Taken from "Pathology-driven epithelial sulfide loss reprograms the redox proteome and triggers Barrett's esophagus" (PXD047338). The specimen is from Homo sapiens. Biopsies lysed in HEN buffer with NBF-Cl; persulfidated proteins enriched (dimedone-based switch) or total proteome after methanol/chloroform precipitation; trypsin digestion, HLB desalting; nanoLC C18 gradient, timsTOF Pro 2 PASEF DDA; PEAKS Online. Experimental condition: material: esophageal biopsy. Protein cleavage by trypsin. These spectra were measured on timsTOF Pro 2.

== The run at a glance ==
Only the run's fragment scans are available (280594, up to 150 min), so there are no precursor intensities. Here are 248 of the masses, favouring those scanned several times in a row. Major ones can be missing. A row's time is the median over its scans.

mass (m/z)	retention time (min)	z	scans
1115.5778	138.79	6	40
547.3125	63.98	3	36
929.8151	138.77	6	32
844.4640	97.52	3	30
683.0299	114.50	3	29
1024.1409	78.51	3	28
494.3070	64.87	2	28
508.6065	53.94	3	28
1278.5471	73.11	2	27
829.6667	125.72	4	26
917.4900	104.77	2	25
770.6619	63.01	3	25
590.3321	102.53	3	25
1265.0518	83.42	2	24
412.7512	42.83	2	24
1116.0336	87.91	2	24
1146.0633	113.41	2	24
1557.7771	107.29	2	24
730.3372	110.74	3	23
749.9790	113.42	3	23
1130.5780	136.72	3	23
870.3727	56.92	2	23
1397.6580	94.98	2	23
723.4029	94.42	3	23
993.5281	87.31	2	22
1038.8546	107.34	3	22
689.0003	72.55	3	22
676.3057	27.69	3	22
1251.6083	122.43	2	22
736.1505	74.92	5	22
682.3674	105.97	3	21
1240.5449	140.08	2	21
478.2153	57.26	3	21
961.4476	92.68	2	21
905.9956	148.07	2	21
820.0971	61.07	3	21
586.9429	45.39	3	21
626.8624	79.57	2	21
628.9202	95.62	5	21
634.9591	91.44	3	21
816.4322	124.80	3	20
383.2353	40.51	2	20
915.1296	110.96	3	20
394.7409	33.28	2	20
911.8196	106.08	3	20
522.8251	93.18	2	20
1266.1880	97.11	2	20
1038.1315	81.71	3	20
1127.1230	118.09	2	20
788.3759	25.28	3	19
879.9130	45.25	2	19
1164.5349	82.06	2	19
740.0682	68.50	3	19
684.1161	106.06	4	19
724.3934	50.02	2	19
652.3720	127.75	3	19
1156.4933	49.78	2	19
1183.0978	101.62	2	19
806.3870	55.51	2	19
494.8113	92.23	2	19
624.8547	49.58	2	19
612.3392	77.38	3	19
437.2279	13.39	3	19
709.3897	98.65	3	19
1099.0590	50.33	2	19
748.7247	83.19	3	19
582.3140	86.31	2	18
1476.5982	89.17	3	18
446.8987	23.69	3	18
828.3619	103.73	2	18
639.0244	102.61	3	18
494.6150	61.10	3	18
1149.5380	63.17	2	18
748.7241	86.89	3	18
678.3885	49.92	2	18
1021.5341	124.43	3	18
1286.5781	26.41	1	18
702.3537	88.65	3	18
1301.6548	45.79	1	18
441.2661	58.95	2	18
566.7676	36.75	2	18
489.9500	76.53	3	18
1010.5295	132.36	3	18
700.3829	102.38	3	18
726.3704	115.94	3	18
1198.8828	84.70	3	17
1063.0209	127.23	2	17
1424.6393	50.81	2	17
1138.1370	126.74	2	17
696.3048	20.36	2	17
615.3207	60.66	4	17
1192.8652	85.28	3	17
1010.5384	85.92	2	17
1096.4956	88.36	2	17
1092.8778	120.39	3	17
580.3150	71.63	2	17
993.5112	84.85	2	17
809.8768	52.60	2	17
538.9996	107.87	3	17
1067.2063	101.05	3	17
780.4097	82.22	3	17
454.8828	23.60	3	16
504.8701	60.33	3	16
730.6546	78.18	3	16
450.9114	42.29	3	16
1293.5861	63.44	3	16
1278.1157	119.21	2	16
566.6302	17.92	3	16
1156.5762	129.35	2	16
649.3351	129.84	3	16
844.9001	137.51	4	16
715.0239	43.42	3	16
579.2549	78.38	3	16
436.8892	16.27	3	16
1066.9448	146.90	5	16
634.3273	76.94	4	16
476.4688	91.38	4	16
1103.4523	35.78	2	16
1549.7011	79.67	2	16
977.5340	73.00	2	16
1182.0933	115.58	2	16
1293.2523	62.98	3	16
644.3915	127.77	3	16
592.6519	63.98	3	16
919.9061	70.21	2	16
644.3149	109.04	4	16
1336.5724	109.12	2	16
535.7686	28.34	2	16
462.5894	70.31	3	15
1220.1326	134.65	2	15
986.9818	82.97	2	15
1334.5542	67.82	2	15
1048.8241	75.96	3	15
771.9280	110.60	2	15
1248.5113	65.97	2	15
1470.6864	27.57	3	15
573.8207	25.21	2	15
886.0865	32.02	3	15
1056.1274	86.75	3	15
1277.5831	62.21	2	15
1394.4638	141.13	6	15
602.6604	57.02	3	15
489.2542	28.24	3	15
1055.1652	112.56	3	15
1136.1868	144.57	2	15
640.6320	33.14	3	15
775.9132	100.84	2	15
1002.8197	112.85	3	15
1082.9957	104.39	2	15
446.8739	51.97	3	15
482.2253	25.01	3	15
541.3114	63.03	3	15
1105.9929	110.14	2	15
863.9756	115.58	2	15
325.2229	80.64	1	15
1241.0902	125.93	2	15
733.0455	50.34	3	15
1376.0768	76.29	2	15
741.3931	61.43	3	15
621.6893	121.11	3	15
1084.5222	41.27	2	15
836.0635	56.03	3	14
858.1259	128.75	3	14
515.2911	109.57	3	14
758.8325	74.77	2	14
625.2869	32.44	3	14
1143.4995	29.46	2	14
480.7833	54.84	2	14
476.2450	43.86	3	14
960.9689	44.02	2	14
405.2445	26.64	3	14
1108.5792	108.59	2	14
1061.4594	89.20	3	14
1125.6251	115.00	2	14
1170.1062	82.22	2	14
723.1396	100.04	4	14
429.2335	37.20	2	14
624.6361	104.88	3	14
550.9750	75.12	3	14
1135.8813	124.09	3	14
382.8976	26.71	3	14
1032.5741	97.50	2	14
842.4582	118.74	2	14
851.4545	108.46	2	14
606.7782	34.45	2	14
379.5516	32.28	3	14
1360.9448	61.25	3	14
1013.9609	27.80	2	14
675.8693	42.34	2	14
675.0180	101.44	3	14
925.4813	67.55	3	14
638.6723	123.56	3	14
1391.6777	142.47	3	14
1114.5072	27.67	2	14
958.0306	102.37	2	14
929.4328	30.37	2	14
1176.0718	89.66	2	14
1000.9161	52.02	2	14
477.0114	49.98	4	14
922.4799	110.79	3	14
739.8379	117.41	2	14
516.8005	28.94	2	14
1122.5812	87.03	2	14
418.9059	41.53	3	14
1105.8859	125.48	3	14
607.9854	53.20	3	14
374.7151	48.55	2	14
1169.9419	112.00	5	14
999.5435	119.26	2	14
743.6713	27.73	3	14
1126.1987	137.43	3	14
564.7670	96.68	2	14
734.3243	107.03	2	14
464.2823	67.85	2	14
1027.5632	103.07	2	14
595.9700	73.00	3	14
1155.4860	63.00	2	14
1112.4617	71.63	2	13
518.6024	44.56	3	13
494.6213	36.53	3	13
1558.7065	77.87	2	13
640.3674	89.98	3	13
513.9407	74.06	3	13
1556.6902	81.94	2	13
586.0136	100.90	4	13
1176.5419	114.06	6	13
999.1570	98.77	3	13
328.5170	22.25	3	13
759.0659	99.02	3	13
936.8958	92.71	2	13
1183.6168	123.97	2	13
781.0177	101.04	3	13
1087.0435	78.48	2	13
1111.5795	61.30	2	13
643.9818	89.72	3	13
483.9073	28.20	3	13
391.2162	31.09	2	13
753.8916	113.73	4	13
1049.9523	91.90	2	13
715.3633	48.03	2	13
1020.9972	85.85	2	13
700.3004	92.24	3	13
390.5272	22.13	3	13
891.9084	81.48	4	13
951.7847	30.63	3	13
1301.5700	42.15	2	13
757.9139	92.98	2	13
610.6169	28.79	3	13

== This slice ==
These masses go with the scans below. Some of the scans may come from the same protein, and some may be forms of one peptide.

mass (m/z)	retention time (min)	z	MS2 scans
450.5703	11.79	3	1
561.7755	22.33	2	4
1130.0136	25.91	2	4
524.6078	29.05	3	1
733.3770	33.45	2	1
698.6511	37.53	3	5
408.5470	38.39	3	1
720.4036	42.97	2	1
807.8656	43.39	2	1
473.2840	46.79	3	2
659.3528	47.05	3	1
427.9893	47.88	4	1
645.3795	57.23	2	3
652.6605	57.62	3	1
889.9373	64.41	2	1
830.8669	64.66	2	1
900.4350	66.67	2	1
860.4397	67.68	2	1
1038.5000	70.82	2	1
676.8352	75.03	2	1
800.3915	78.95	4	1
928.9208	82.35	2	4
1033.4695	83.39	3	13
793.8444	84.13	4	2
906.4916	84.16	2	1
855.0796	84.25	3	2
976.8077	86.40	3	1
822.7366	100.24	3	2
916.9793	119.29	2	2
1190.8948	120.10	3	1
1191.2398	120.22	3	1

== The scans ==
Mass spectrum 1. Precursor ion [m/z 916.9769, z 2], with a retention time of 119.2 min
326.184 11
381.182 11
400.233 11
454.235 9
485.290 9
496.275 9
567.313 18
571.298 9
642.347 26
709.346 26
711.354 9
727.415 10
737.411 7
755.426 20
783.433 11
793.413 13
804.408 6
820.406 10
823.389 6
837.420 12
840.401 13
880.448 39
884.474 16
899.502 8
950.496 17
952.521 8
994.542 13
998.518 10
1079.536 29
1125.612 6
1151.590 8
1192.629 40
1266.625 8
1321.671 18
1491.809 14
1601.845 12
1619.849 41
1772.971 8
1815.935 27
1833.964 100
Peak identities: b4 454.235 | b5 567.313 | y6 793.413 | b8-NH3 823.389 | b8 840.401 | y7 880.448 | y10 1151.590 | y11 1266.625
Possible sequences:
1. (-17.03)-QLTQIDGTLSTIEFQR: 0.90
From: Charged multivesicular body protein 4c (CHMP4C, Q96CF2)
Probably co-isolated: TLQGLEIELQSQLSM(+15.99)K/2 at m/z 917.48, with y6 709.346 | b7 755.426 | y8 950.496 | y9 1079.536 | b10 1125.612

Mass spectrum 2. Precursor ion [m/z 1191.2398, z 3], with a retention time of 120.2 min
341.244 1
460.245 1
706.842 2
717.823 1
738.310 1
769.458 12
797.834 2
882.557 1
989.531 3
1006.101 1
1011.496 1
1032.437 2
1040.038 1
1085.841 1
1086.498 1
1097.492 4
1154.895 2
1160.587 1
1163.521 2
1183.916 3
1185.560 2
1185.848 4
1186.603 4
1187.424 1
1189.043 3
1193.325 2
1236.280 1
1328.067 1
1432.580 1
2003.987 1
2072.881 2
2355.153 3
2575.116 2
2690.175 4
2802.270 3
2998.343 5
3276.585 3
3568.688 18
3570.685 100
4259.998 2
Peak identities: y4 460.245 | b14-H2O 2+ 738.310 | y7 769.458 | b15 2+ 797.834 | y8 882.557 | y18 2+ 989.531 | b9 1032.437 | y19 2+ 1040.038 | precursor-NH3 3+ 1185.560 | b19 2072.881 | b24 2575.116 | b25 2690.175
Possible sequences:
1. ASTVM(+15.99)YHPEGESSTTPFFSTNSSLN(+0.98)LPVLEVGR: 0.50
2. ASTVM(+15.99)YHPEGESSTTPFFSTNSSLNLPVLEVGR via the M+1 peak: 0.20
3. ASTVM(+15.99)YHPEGESSTTPFFSTN(+0.98)SSLNLPVLEVGR: 0.10
From: B-cell lymphoma/leukemia 10 (BCL10, O95999), if the peptide is right

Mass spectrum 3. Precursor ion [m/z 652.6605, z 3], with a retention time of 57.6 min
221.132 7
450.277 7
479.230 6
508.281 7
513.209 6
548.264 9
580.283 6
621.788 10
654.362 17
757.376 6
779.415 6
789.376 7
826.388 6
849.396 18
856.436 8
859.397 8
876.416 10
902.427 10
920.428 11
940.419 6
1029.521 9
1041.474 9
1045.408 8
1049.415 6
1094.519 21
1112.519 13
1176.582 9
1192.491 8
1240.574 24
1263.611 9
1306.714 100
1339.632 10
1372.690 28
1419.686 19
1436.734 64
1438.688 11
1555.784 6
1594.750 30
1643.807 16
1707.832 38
Peak identities: a2 221.132 | y3 450.277 | y14-NH3 2+ 789.376 | y6 826.388 | y7 940.419 | y8 1041.474 | y9-H2O 1094.519 | y9 1112.519 | y10 1240.574 | y11 1339.632 | y12-CH4SO 1372.690 | y12-NH3 1419.686 | y14 1594.750 | y15 1707.832
Possible sequences:
1. TFIGTPVQATNM(+15.99)NDFKR: 0.99
From: Thioredoxin-like protein 1 (TXNL1, O43396)

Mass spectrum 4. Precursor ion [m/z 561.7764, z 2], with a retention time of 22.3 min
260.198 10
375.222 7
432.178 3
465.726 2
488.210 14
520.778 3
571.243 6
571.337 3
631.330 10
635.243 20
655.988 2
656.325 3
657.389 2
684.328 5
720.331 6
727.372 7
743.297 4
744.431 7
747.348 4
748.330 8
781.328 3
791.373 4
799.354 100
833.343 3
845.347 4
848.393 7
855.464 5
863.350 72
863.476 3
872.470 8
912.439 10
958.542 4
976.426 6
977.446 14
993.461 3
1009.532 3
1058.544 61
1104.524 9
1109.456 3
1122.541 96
Peak identities: y2 260.198 | y3 375.222 | b7 2+ 432.178 | b4 488.210 | b5-CH4SO 571.243 | b5 635.243 | b6-CH4SO 684.328 | a6 720.331 | b6 748.330 | b7-CH4SO 799.354 | b7-H2O 845.347 | b7 863.350 | b8-CH4SO 912.439 | b8 976.426 | precursor 1122.541
Possible sequences:
1. SREDM(+15.99)IDIK: 0.99
From: Ras-related protein Rab-6A (RAB6A, P20340)

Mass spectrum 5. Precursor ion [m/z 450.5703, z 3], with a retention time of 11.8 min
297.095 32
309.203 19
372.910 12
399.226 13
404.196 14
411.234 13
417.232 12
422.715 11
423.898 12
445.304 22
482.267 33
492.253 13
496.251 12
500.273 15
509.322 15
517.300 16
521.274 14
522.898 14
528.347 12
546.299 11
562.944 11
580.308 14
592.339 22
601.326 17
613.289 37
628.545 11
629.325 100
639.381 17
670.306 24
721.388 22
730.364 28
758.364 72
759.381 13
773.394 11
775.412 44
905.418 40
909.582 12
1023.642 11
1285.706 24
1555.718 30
Peak identities: b4-H2O 482.267 | b4 500.273 | y5-CH4SO 528.347 | y5 592.339 | a5 601.326 | b5 629.325 | y6 721.388 | b6 758.364 | b7 905.418
Possible sequences:
1. LRETEEM(+15.99)LGKK: 0.90
From: Charged multivesicular body protein 4c (CHMP4C, Q96CF2)

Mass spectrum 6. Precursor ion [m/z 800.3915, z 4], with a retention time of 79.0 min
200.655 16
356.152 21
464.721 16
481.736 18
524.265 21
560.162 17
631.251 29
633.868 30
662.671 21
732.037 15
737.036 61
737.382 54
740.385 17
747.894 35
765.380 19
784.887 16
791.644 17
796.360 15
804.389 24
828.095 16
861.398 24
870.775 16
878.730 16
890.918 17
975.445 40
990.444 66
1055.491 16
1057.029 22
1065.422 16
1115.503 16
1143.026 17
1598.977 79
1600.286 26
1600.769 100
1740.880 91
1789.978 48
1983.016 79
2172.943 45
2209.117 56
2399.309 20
Peak identities: y18 3+ 737.036 | y12 2+ 747.894 | b7 804.389 | b8 861.398 | b9 990.444 | y14 1740.880 | y15-CH4SO 1789.978 | y16 1983.016 | y18 2209.117
Possible sequences:
1. KLNFN(+0.98)GEGEPEELM(+15.99)VDNWRPAQPLKNR: 0.35
2. KLN(+0.98)FNGEGEPEELM(+15.99)VDNWRPAQPLKNR: 0.10
These differ only in where the modification sits.
From: Carbonic anhydrase 2 (CA2, P00918), if the peptide is right

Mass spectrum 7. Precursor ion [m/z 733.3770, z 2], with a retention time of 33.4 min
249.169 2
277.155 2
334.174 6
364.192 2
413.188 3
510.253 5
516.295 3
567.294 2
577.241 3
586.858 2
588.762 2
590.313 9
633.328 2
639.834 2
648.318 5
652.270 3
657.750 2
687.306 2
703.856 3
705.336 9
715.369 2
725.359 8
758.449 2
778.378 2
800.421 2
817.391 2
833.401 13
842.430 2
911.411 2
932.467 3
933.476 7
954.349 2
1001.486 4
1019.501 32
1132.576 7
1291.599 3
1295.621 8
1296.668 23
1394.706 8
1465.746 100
Peak identities: b3 334.174 | y9 2+ 510.253 | b10 2+ 567.294 | y5 590.313 | y11 2+ 648.318 | y6 705.336 | y7 833.401 | y8 932.467 | y9-H2O 1001.486 | y9 1019.501 | y10 1132.576 | y12 1394.706 | precursor 1465.746
Possible sequences:
1. AVYISVQDKEGEK: 0.99
From: Protein PBDC1 (PBDC1, Q9BVG4)

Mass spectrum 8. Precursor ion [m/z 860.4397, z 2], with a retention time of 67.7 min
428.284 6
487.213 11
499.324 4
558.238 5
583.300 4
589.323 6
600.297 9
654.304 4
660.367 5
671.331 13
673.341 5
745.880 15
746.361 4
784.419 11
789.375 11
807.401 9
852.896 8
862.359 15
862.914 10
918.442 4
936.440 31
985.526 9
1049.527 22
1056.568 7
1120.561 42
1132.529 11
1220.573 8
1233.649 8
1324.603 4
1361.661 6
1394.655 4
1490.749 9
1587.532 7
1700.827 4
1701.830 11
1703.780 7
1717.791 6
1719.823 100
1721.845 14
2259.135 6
Peak identities: b4 487.213 | y5 589.323 | b5 600.297 | b6-NH3 654.304 | y6 660.367 | b6 671.331 | y13 2+ 745.880 | b7 784.419 | y7 807.401 | y8 936.440 | y9-CH4SO 985.526 | y9 1049.527 | y10-CH4SO 1056.568 | y10 1120.561 | y11 1233.649 | y13 1490.749
Possible sequences:
1. TQEQLALEM(+15.99)AELTAR: 0.90
From: Moesin (MSN, P26038)

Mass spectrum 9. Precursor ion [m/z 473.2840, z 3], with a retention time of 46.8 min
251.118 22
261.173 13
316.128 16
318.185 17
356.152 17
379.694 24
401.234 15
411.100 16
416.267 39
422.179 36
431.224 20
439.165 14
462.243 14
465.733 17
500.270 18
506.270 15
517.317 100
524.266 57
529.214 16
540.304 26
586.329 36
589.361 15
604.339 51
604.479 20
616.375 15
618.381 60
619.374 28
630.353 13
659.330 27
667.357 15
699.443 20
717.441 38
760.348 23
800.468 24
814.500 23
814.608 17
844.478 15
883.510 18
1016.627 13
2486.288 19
Peak identities: b5 517.317 | int(PVTEL) 540.304 | b6-H2O 586.329 | b6 604.339 | y5 618.381 | y6-H2O 699.443 | y6 717.441 | b8 800.468 | y7 814.500 | b9-H2O 883.510
Possible sequences:
1. KAVAFSPVTELKK: 0.90
From: ATP-dependent 6-phosphofructokinase, liver type (PFKL, P17858)

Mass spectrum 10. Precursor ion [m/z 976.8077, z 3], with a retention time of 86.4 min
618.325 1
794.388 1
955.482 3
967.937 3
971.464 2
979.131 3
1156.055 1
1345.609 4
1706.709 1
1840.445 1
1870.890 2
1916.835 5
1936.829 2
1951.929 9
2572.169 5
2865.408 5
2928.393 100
Peak identities: b5 618.325 | precursor-CH4SO 3+ 955.482 | y20 2+ 1156.055 | b12 1345.609 | b17-NH3 1916.835 | b22 2572.169
Possible sequences:
1. KLNFN(+0.98)GEGEPEELM(+15.99)VDNWRPAQPLK: 0.50
2. KLN(+0.98)FNGEGEPEELM(+15.99)VDNWRPAQPLK: 0.05
These differ only in where the modification sits.
From: Carbonic anhydrase 2 (CA2, P00918), if the peptide is right

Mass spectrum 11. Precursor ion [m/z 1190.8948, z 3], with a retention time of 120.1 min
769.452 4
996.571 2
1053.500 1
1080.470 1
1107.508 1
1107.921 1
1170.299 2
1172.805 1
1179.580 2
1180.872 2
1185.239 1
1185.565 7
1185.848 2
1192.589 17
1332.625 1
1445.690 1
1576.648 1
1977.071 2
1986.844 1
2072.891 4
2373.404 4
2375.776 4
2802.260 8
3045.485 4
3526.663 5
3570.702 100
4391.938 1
Peak identities: y7 769.452 | y9 996.571 | precursor-NH3 3+ 1185.239 | b15-H2O 1576.648 | y18 1977.071 | b19 2072.891 | b26 2802.260 | precursor 3570.702
Possible sequences:
1. ASTVM(+15.99)YHPEGESSTTPFFSTNSSLNLPVLEVGR: 0.60
From: B-cell lymphoma/leukemia 10 (BCL10, O95999), if the peptide is right

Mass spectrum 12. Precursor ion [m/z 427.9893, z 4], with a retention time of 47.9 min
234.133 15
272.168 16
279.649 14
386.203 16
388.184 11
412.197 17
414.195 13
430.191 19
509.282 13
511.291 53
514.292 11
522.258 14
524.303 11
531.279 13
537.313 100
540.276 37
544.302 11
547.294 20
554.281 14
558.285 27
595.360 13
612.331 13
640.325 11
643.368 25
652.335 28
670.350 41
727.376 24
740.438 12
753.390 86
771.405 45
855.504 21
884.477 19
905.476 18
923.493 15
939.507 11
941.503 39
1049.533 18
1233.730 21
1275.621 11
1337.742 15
Peak identities: y2 272.168 | b5 2+ 279.649 | y7 2+ 386.203 | int(GEKD) 430.191 | b10-H2O 2+ 511.291 | y5-H2O 537.313 | b5-H2O 540.276 | b5 558.285 | y6-H2O 652.335 | y6 670.350 | y7-H2O 753.390 | y7 771.405 | y8 884.477 | y9-H2O 923.493 | y9 941.503
Possible sequences:
1. KGEKDIPGLTDTT(-18.01)VPR: 0.20
2. KGEKDIPGLTDT(-18.01)TVPR: 0.15
These differ only in where the modification sits.
From: Small ribosomal subunit protein eS6 (RPS6, P62753), if the peptide is right

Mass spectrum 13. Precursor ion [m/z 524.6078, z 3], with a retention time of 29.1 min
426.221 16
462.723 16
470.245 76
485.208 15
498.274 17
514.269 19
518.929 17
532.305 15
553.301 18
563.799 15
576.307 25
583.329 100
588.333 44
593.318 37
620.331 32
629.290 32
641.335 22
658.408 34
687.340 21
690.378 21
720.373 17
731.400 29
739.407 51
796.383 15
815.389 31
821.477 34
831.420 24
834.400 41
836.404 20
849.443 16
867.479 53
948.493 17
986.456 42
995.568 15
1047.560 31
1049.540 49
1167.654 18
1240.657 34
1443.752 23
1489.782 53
Peak identities: y4 470.245 | precursor-NH3 3+ 518.929 | y5 583.329 | y11-CH4SO 2+ 588.333 | y11 2+ 620.331 | b6-CH4SO 641.335 | y7 739.407 | b7-H2O 815.389 | y8 867.479 | y9 995.568 | y13 1443.752
Possible sequences:
1. QGFPM(+15.99)KQGVLTHGR: 0.99
From: Small ribosomal subunit protein eS6 (RPS6, P62753)

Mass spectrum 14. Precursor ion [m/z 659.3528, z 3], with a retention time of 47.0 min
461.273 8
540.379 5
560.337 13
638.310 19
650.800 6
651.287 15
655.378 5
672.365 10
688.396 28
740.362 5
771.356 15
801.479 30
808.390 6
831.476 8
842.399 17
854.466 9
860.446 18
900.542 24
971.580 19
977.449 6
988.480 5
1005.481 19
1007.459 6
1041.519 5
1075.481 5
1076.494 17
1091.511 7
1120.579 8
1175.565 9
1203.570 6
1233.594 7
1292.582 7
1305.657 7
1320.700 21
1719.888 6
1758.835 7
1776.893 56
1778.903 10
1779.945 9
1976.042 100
Peak identities: y4 461.273 | y5 560.337 | y6 688.396 | b9 771.356 | y7 801.479 | b10 842.399 | y17 2+ 860.446 | y8 900.542 | y9 971.580 | b12 1076.494 | b13 1175.565 | y12 1320.700 | y17 1719.888 | y18 1776.893 | precursor 1976.042
Possible sequences:
1. AKGPGGTSDAYAVIQVGKEK: 0.99
From: Rab11 family-interacting protein 1 (RAB11FIP1, Q6WKZ4)

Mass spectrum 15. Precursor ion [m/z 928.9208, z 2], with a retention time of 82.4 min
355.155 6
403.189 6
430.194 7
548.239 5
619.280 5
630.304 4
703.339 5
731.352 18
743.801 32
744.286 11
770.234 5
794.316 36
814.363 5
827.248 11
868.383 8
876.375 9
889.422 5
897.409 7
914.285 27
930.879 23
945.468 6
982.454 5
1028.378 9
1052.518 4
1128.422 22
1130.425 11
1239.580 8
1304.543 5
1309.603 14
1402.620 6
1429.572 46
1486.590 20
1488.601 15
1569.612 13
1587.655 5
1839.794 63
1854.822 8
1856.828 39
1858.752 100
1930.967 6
Peak identities: b5 548.239 | b6 619.280 | y7 868.383 | b9 876.375 | y12 1309.603 | precursor 1856.828
Possible sequences:
1. M(+15.99)ATEVAADALGEEWKGY: 0.85
From: Small ribosomal subunit protein eS6 (RPS6, P62753)

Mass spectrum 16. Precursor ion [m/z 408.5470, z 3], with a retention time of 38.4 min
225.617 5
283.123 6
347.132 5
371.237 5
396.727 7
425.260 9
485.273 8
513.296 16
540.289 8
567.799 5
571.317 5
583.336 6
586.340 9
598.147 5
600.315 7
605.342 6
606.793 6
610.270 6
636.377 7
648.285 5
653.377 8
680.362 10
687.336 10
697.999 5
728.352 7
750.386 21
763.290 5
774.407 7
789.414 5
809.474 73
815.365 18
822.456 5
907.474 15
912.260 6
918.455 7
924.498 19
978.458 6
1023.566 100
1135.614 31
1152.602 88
Peak identities: y6-NH3 2+ 396.727 | y3 425.260 | y4 540.289 | y9-H2O 2+ 567.799 | y6 809.474 | y7-NH3 907.474 | y7 924.498 | y8 1023.566 | y9 1152.602
Possible sequences:
1. AEVDLRDLHR: 0.90
From: Rab11 family-interacting protein 1 (RAB11FIP1, Q6WKZ4)

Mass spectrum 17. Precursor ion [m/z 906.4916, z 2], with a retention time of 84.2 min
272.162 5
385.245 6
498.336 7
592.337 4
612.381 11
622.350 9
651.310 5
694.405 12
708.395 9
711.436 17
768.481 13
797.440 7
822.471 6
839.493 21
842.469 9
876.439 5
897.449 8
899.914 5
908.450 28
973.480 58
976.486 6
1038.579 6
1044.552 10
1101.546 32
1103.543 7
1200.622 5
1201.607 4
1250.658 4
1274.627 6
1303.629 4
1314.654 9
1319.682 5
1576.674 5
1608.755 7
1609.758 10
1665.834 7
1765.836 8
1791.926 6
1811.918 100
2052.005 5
Peak identities: b3 272.162 | b4 385.245 | b5 498.336 | b6 612.381 | b7-NH3 694.405 | b7 711.436 | b9-NH3 822.471 | b9 839.493 | y9 876.439 | y10 973.480 | y12 1101.546 | y13 1200.622 | y14-CH4SO 1250.658 | y14 1314.654
Possible sequences:
1. SLAILNVGAPAAGM(+15.99)NAAVR: 0.90
From: ATP-dependent 6-phosphofructokinase, liver type (PFKL, P17858)

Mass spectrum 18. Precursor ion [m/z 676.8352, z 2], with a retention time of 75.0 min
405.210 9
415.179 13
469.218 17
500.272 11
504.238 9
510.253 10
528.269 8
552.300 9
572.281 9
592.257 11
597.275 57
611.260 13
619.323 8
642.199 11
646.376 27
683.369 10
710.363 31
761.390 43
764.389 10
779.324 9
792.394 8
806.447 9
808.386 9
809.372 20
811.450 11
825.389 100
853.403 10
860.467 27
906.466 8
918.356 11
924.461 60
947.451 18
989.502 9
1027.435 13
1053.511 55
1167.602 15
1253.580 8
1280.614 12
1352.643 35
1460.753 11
Peak identities: y3 469.218 | a5 500.272 | b5-H2O 510.253 | b5 528.269 | y4 597.275 | y5 710.363 | y6-CH4SO 761.390 | y6 825.389 | y7-H2O 906.466 | y7 924.461 | y8-CH4SO 989.502 | y8 1053.511 | precursor 1352.643
Possible sequences:
1. GEIEVDIQFM(+15.99)R: 0.90
From: Rab11 family-interacting protein 1 (RAB11FIP1, Q6WKZ4)

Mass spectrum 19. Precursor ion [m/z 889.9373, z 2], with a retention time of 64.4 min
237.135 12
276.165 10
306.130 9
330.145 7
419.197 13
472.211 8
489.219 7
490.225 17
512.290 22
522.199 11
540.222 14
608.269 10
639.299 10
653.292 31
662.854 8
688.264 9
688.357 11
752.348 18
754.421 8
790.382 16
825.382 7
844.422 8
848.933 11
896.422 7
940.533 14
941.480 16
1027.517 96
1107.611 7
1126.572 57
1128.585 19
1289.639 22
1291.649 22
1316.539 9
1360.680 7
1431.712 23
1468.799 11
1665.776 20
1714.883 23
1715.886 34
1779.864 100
Peak identities: int(HV) 237.135 | y2 276.165 | b3-H2O 330.145 | b4 419.197 | b5-H2O 472.211 | b5 490.225 | y4 512.290 | b6 653.292 | b7-CH4SO 688.357 | b14 2+ 752.348 | y6 754.421 | b9 896.422 | y9 1027.517 | y10 1126.572 | y11 1289.639 | y12 1360.680 | y13 1431.712 | y15 1665.776
Possible sequences:
1. ISM(+15.99)AAYVSGELEHVTR: 0.99
From: ATP-dependent 6-phosphofructokinase, liver type (PFKL, P17858)

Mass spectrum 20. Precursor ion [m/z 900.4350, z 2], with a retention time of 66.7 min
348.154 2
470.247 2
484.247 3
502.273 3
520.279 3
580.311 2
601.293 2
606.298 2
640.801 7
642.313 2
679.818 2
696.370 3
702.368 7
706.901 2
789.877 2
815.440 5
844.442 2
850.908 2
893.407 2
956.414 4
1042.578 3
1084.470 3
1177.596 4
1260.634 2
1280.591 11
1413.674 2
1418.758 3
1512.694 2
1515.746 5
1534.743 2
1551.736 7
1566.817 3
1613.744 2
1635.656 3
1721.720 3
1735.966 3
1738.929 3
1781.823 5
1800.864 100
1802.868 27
Compared with scan 3, the neutral mass is about 156.10 Da lighter. Moved by the same mass: that scan's y9 to 956.414 (y8 here), y10 to 1084.470 (y9 here), y15 to 1551.736 (y14 here).
Peak identities: b5-H2O 502.273 | b5 520.279 | y11 2+ 640.801 | b8 844.442 | y8 956.414 | y9 1084.470 | y11 1280.591 | y14-NH3 1534.743 | y14 1551.736
Possible sequences:
1. TFIGTPVQATNM(+15.99)NDFK: 0.80
From: Thioredoxin-like protein 1 (TXNL1, O43396), if the peptide is right

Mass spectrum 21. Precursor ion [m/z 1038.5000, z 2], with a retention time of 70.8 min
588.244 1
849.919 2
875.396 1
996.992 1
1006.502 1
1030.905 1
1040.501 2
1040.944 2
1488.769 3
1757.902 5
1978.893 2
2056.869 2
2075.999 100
Peak identities: b5 588.244 | precursor-CH4SO 2+ 1006.502 | y13 1488.769 | y16 1757.902 | precursor 2075.999
Possible sequences:
1. (+42.01)-M(+15.99)EPTAPSLTEEDLTEVKK: 0.60
From: B-cell lymphoma/leukemia 10 (BCL10, O95999), if the peptide is right

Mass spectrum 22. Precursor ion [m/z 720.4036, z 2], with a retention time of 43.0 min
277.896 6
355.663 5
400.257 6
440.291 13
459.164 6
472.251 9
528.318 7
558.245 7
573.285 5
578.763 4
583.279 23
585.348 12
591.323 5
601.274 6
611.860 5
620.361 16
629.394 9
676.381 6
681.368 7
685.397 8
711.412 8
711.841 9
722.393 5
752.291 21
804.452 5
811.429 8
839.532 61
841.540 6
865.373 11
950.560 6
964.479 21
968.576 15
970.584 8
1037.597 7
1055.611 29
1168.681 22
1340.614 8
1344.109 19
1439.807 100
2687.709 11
Peak identities: y4 400.257 | y10 2+ 528.318 | a6 573.285 | b6-H2O 583.279 | b6 601.274 | y12-NH3 2+ 611.860 | y12 2+ 620.361 | y6 629.394 | y13-NH3 2+ 676.381 | precursor-H2O 2+ 711.412 | b8 811.429 | y8 839.532 | y9-H2O 950.560 | y9 968.576 | y10-H2O 1037.597 | y10 1055.611 | y11 1168.681 | precursor 1439.807
Possible sequences:
1. AEALSEPLTKPVGK: 0.99
From: Calpain-7 (CAPN7, Q9Y6W3)

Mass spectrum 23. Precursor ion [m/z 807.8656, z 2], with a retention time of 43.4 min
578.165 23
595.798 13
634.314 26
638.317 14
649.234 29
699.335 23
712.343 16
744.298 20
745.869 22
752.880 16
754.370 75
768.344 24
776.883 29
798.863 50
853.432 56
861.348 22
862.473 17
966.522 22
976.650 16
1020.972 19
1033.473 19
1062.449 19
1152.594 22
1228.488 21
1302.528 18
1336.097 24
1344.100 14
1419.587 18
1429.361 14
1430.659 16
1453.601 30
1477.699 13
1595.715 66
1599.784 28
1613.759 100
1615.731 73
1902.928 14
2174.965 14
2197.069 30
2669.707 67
Peak identities: b5 578.165 | b7-H2O 744.298 | y6 754.370 | precursor-H2O 2+ 798.863 | y7 853.432 | y8 966.522 | y10 1152.594
Possible sequences:
1. M(+15.99)EGEDALVTQYQSK: 0.90
From: Rab11 family-interacting protein 1 (RAB11FIP1, Q6WKZ4)

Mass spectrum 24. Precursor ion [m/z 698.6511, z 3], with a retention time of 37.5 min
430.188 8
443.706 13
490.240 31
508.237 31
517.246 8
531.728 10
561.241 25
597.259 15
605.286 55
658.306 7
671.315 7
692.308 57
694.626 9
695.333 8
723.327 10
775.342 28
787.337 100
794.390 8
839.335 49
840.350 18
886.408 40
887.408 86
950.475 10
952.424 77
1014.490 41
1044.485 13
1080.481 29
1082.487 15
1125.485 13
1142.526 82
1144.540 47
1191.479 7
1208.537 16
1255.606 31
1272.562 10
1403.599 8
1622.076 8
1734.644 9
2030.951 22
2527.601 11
Peak identities: b8 2+ 443.706 | b5 561.241 | b7 787.337 | y7 839.335 | b8 886.408 | y8 952.424 | y9 1080.481 | b10-NH3 1125.485 | b10 1142.526 | y10 1208.537 | b11 1255.606
Possible sequences:
1. RAM(+15.99)ADPEVQQIM(+31.99)SDPAMR: 0.20
2. RAM(+15.99)ADPEVQQIMSDPAM(+31.99)R: 0.20
These differ only in where the modification sits.
From: Stress-induced-phosphoprotein 1 (STIP1, P31948), if the peptide is right

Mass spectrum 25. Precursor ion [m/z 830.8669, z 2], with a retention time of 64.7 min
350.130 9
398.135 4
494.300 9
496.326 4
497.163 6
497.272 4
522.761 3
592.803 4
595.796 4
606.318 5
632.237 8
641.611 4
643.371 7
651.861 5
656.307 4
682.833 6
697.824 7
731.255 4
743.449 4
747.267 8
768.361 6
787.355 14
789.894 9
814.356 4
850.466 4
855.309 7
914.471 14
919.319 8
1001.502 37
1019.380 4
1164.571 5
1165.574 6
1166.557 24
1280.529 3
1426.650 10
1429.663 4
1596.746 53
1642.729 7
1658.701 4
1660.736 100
Peak identities: y4 496.326 | b4 497.163 | y5 643.371 | b6 747.267 | y8 914.471 | b8 919.319 | y9 1001.502 | y10 1164.571 | y10 M+1 1165.574 | precursor 1660.736
Possible sequences:
1. AFDM(+31.99)YSGDVM(+15.99)HLVK: 0.40
From: Protein FAM3D (FAM3D, Q96BQ1), if the peptide is right

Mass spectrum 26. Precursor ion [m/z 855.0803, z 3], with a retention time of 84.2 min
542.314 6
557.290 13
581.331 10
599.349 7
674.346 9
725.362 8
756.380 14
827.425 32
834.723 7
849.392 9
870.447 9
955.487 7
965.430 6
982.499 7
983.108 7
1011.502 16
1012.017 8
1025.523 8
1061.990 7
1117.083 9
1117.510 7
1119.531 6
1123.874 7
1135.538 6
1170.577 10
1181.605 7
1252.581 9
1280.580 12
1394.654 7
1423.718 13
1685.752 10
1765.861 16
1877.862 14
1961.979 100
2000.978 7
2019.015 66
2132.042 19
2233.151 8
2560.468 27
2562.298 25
Peak identities: b5 557.290 | y6 756.380 | y7 827.425 | precursor-NH3 3+ 849.392 | y8 955.487 | b19-H2O 2+ 1061.990 | b10 1117.510 | b20-H2O 2+ 1135.538 | y10 1170.577 | a11 1252.581 | b11 1280.580
Possible sequences:
1. AKELDPTNM(+15.99)TYITNQAAVYFEK: 0.90
From: Stress-induced-phosphoprotein 1 (STIP1, P31948)
Probably co-isolated: LDVTLGPVPEIGGSEAPAPQNKDQK/3 at m/z 854.11, with b5 542.314 | y17 1765.861 | y19 1961.979 | y20 2019.015

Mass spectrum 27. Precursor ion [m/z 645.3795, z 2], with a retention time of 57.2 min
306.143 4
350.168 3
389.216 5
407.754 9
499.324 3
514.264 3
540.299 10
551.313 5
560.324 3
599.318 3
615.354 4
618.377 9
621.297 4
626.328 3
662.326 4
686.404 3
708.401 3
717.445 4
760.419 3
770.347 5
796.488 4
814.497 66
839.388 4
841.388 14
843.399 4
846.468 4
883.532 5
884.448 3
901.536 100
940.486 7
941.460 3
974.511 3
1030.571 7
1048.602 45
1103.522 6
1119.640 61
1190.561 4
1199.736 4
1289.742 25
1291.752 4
Compared with scan 9, the neutral mass is about 128.09 Da lighter. The peaks in common include that scan's y5, y6 and y7.
Peak identities: int(AFS) 306.143 | b4 389.216 | y7 2+ 407.754 | y4-H2O 499.324 | int(PVTEL) 540.299 | y10-H2O 2+ 551.313 | y10 2+ 560.324 | y5 618.377 | y6 717.445 | y7-H2O 796.488 | y7 814.497 | y8-H2O 883.532 | b9-H2O 884.448 | y8 901.536 | y9 1048.602 | y10 1119.640 | precursor 1289.742
Possible sequences:
1. AVAFSPVTELKK: 0.99
From: ATP-dependent 6-phosphofructokinase, liver type (PFKL, P17858)

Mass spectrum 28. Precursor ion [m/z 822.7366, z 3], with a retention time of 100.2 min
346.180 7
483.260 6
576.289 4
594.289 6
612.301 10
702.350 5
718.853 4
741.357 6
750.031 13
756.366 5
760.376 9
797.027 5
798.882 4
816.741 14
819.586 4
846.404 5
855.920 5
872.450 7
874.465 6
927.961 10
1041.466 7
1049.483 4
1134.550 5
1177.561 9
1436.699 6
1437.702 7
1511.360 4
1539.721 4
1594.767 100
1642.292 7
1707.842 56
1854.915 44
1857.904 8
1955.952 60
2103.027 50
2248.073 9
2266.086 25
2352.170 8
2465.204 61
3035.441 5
Against scan 3, this peptide measures about 510.23 Da heavier. Shared peaks include scan 3's y8, y14 and y15.
Peak identities: b3-H2O 346.180 | b5-H2O 594.289 | b5 612.301 | y12 2+ 718.853 | b6-H2O 741.357 | y13-H2O 2+ 760.376 | precursor-H2O 3+ 816.741 | b7 872.450 | y16 2+ 927.961 | y8 1041.466 | y12 1436.699 | y12 M+1 1437.702 | y14 1594.767 | y15 1707.842 | y16 1854.915 | y17 1955.952 | y18 2103.027 | y19-H2O 2248.073 | y19 2266.086
Possible sequences:
1. ISYFTFIGTPVQATNM(+15.99)NDFKR: 0.90
From: Thioredoxin-like protein 1 (TXNL1, O43396)

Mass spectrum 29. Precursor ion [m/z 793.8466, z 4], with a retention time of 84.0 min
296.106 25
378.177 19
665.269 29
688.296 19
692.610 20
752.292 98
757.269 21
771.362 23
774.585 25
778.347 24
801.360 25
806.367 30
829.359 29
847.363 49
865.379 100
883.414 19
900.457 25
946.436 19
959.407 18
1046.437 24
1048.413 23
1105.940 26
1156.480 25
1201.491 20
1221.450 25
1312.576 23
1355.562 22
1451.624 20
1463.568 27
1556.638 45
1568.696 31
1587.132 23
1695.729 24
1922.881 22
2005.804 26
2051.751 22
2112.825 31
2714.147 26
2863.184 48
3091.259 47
Peak identities: none
Possible sequences: no reliable match

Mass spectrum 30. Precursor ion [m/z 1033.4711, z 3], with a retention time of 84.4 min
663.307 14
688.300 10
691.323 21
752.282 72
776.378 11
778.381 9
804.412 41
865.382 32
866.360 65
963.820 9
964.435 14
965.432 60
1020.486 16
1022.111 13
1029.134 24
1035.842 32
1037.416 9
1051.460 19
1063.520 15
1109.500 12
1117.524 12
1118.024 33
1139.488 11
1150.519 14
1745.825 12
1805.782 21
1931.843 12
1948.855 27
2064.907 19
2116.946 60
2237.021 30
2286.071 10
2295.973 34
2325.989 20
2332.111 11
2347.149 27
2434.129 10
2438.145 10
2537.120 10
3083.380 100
Peak identities: none
Possible sequences: not identified

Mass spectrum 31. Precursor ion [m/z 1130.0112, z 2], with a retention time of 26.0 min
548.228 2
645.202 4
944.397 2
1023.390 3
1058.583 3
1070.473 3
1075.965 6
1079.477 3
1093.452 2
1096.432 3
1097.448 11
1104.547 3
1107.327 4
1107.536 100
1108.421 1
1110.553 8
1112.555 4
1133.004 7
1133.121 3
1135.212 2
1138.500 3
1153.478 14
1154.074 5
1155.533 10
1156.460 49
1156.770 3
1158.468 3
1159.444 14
Peak identities: none
Possible sequences: unassigned

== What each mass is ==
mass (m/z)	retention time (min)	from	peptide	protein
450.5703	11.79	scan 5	LRETEEM(+15.99)LGKK	CHMP4C
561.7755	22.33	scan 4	SREDM(+15.99)IDIK	RAB6A
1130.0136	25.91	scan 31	not assigned	-
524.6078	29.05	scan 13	QGFPM(+15.99)KQGVLTHGR	RPS6
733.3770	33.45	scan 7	AVYISVQDKEGEK	PBDC1
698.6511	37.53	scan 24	RAM(+15.99)ADPEVQQIM(+31.99)SDPAMR (only a guess)	STIP1, if the peptide is right
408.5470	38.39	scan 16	AEVDLRDLHR	RAB11FIP1
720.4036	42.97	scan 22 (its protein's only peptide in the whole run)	AEALSEPLTKPVGK	CAPN7 (rests on one peptide)
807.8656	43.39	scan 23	M(+15.99)EGEDALVTQYQSK	RAB11FIP1
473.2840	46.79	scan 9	KAVAFSPVTELKK	PFKL
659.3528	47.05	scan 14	AKGPGGTSDAYAVIQVGKEK	RAB11FIP1
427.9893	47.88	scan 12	KGEKDIPGLTDTT(-18.01)VPR (only a guess)	RPS6, if the peptide is right
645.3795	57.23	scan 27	AVAFSPVTELKK	PFKL
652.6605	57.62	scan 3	TFIGTPVQATNM(+15.99)NDFKR	TXNL1
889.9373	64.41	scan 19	ISM(+15.99)AAYVSGELEHVTR	PFKL
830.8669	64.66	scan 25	AFDM(+31.99)YSGDVM(+15.99)HLVK (only a guess)	FAM3D, if the peptide is right
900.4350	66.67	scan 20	TFIGTPVQATNM(+15.99)NDFK (uncertain)	TXNL1, if the peptide is right
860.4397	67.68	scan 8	TQEQLALEM(+15.99)AELTAR	MSN
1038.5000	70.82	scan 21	(+42.01)-M(+15.99)EPTAPSLTEEDLTEVKK (uncertain)	BCL10, if the peptide is right
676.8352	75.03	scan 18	GEIEVDIQFM(+15.99)R	RAB11FIP1
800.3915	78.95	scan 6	KLNFN(+0.98)GEGEPEELM(+15.99)VDNWRPAQPLKNR (only a guess)	CA2, if the peptide is right
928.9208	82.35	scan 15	M(+15.99)ATEVAADALGEEWKGY	RPS6
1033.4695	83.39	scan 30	not assigned	-
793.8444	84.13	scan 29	not assigned	-
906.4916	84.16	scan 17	SLAILNVGAPAAGM(+15.99)NAAVR	PFKL
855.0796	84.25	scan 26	AKELDPTNM(+15.99)TYITNQAAVYFEK	STIP1
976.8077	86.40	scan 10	KLNFN(+0.98)GEGEPEELM(+15.99)VDNWRPAQPLK (only a guess)	CA2, if the peptide is right
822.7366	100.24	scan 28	ISYFTFIGTPVQATNM(+15.99)NDFKR	TXNL1
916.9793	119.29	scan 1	(-17.03)-QLTQIDGTLSTIEFQR	CHMP4C
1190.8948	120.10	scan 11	ASTVM(+15.99)YHPEGESSTTPFFSTNSSLNLPVLEVGR (uncertain)	BCL10, if the peptide is right
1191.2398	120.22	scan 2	ASTVM(+15.99)YHPEGESSTTPFFSTNSSLN(+0.98)LPVLEVGR (uncertain)	BCL10, if the peptide is right

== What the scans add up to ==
- Scans 1 and 5: 2 peptides of Charged multivesicular body protein 4c (CHMP4C, Q96CF2). These scans cover residues 29-39 and 78-93 of its 233 residues.
- Scans 3 and 28: 2 peptides of Thioredoxin-like protein 1 (TXNL1, O43396). These scans cover residues 260-280 of its 289 residues. Scan 20 may belong here too.
- Scans 9, 17, 19 and 27: 4 peptides of ATP-dependent 6-phosphofructokinase, liver type (PFKL, P17858). These scans cover residues 401-419, 715-727 and 756-771 of its 780 residues.
- Scans 13 and 15: 2 peptides of Small ribosomal subunit protein eS6 (RPS6, P62753). These scans cover residues 32-48 and 59-72 of its 249 residues. Scan 12 may belong here too.
- Scans 14, 16, 18 and 23: 4 peptides of Rab11 family-interacting protein 1 (RAB11FIP1, Q6WKZ4). These scans cover residues 32-51, 107-116, 140-150 and 913-926 of its 1283 residues.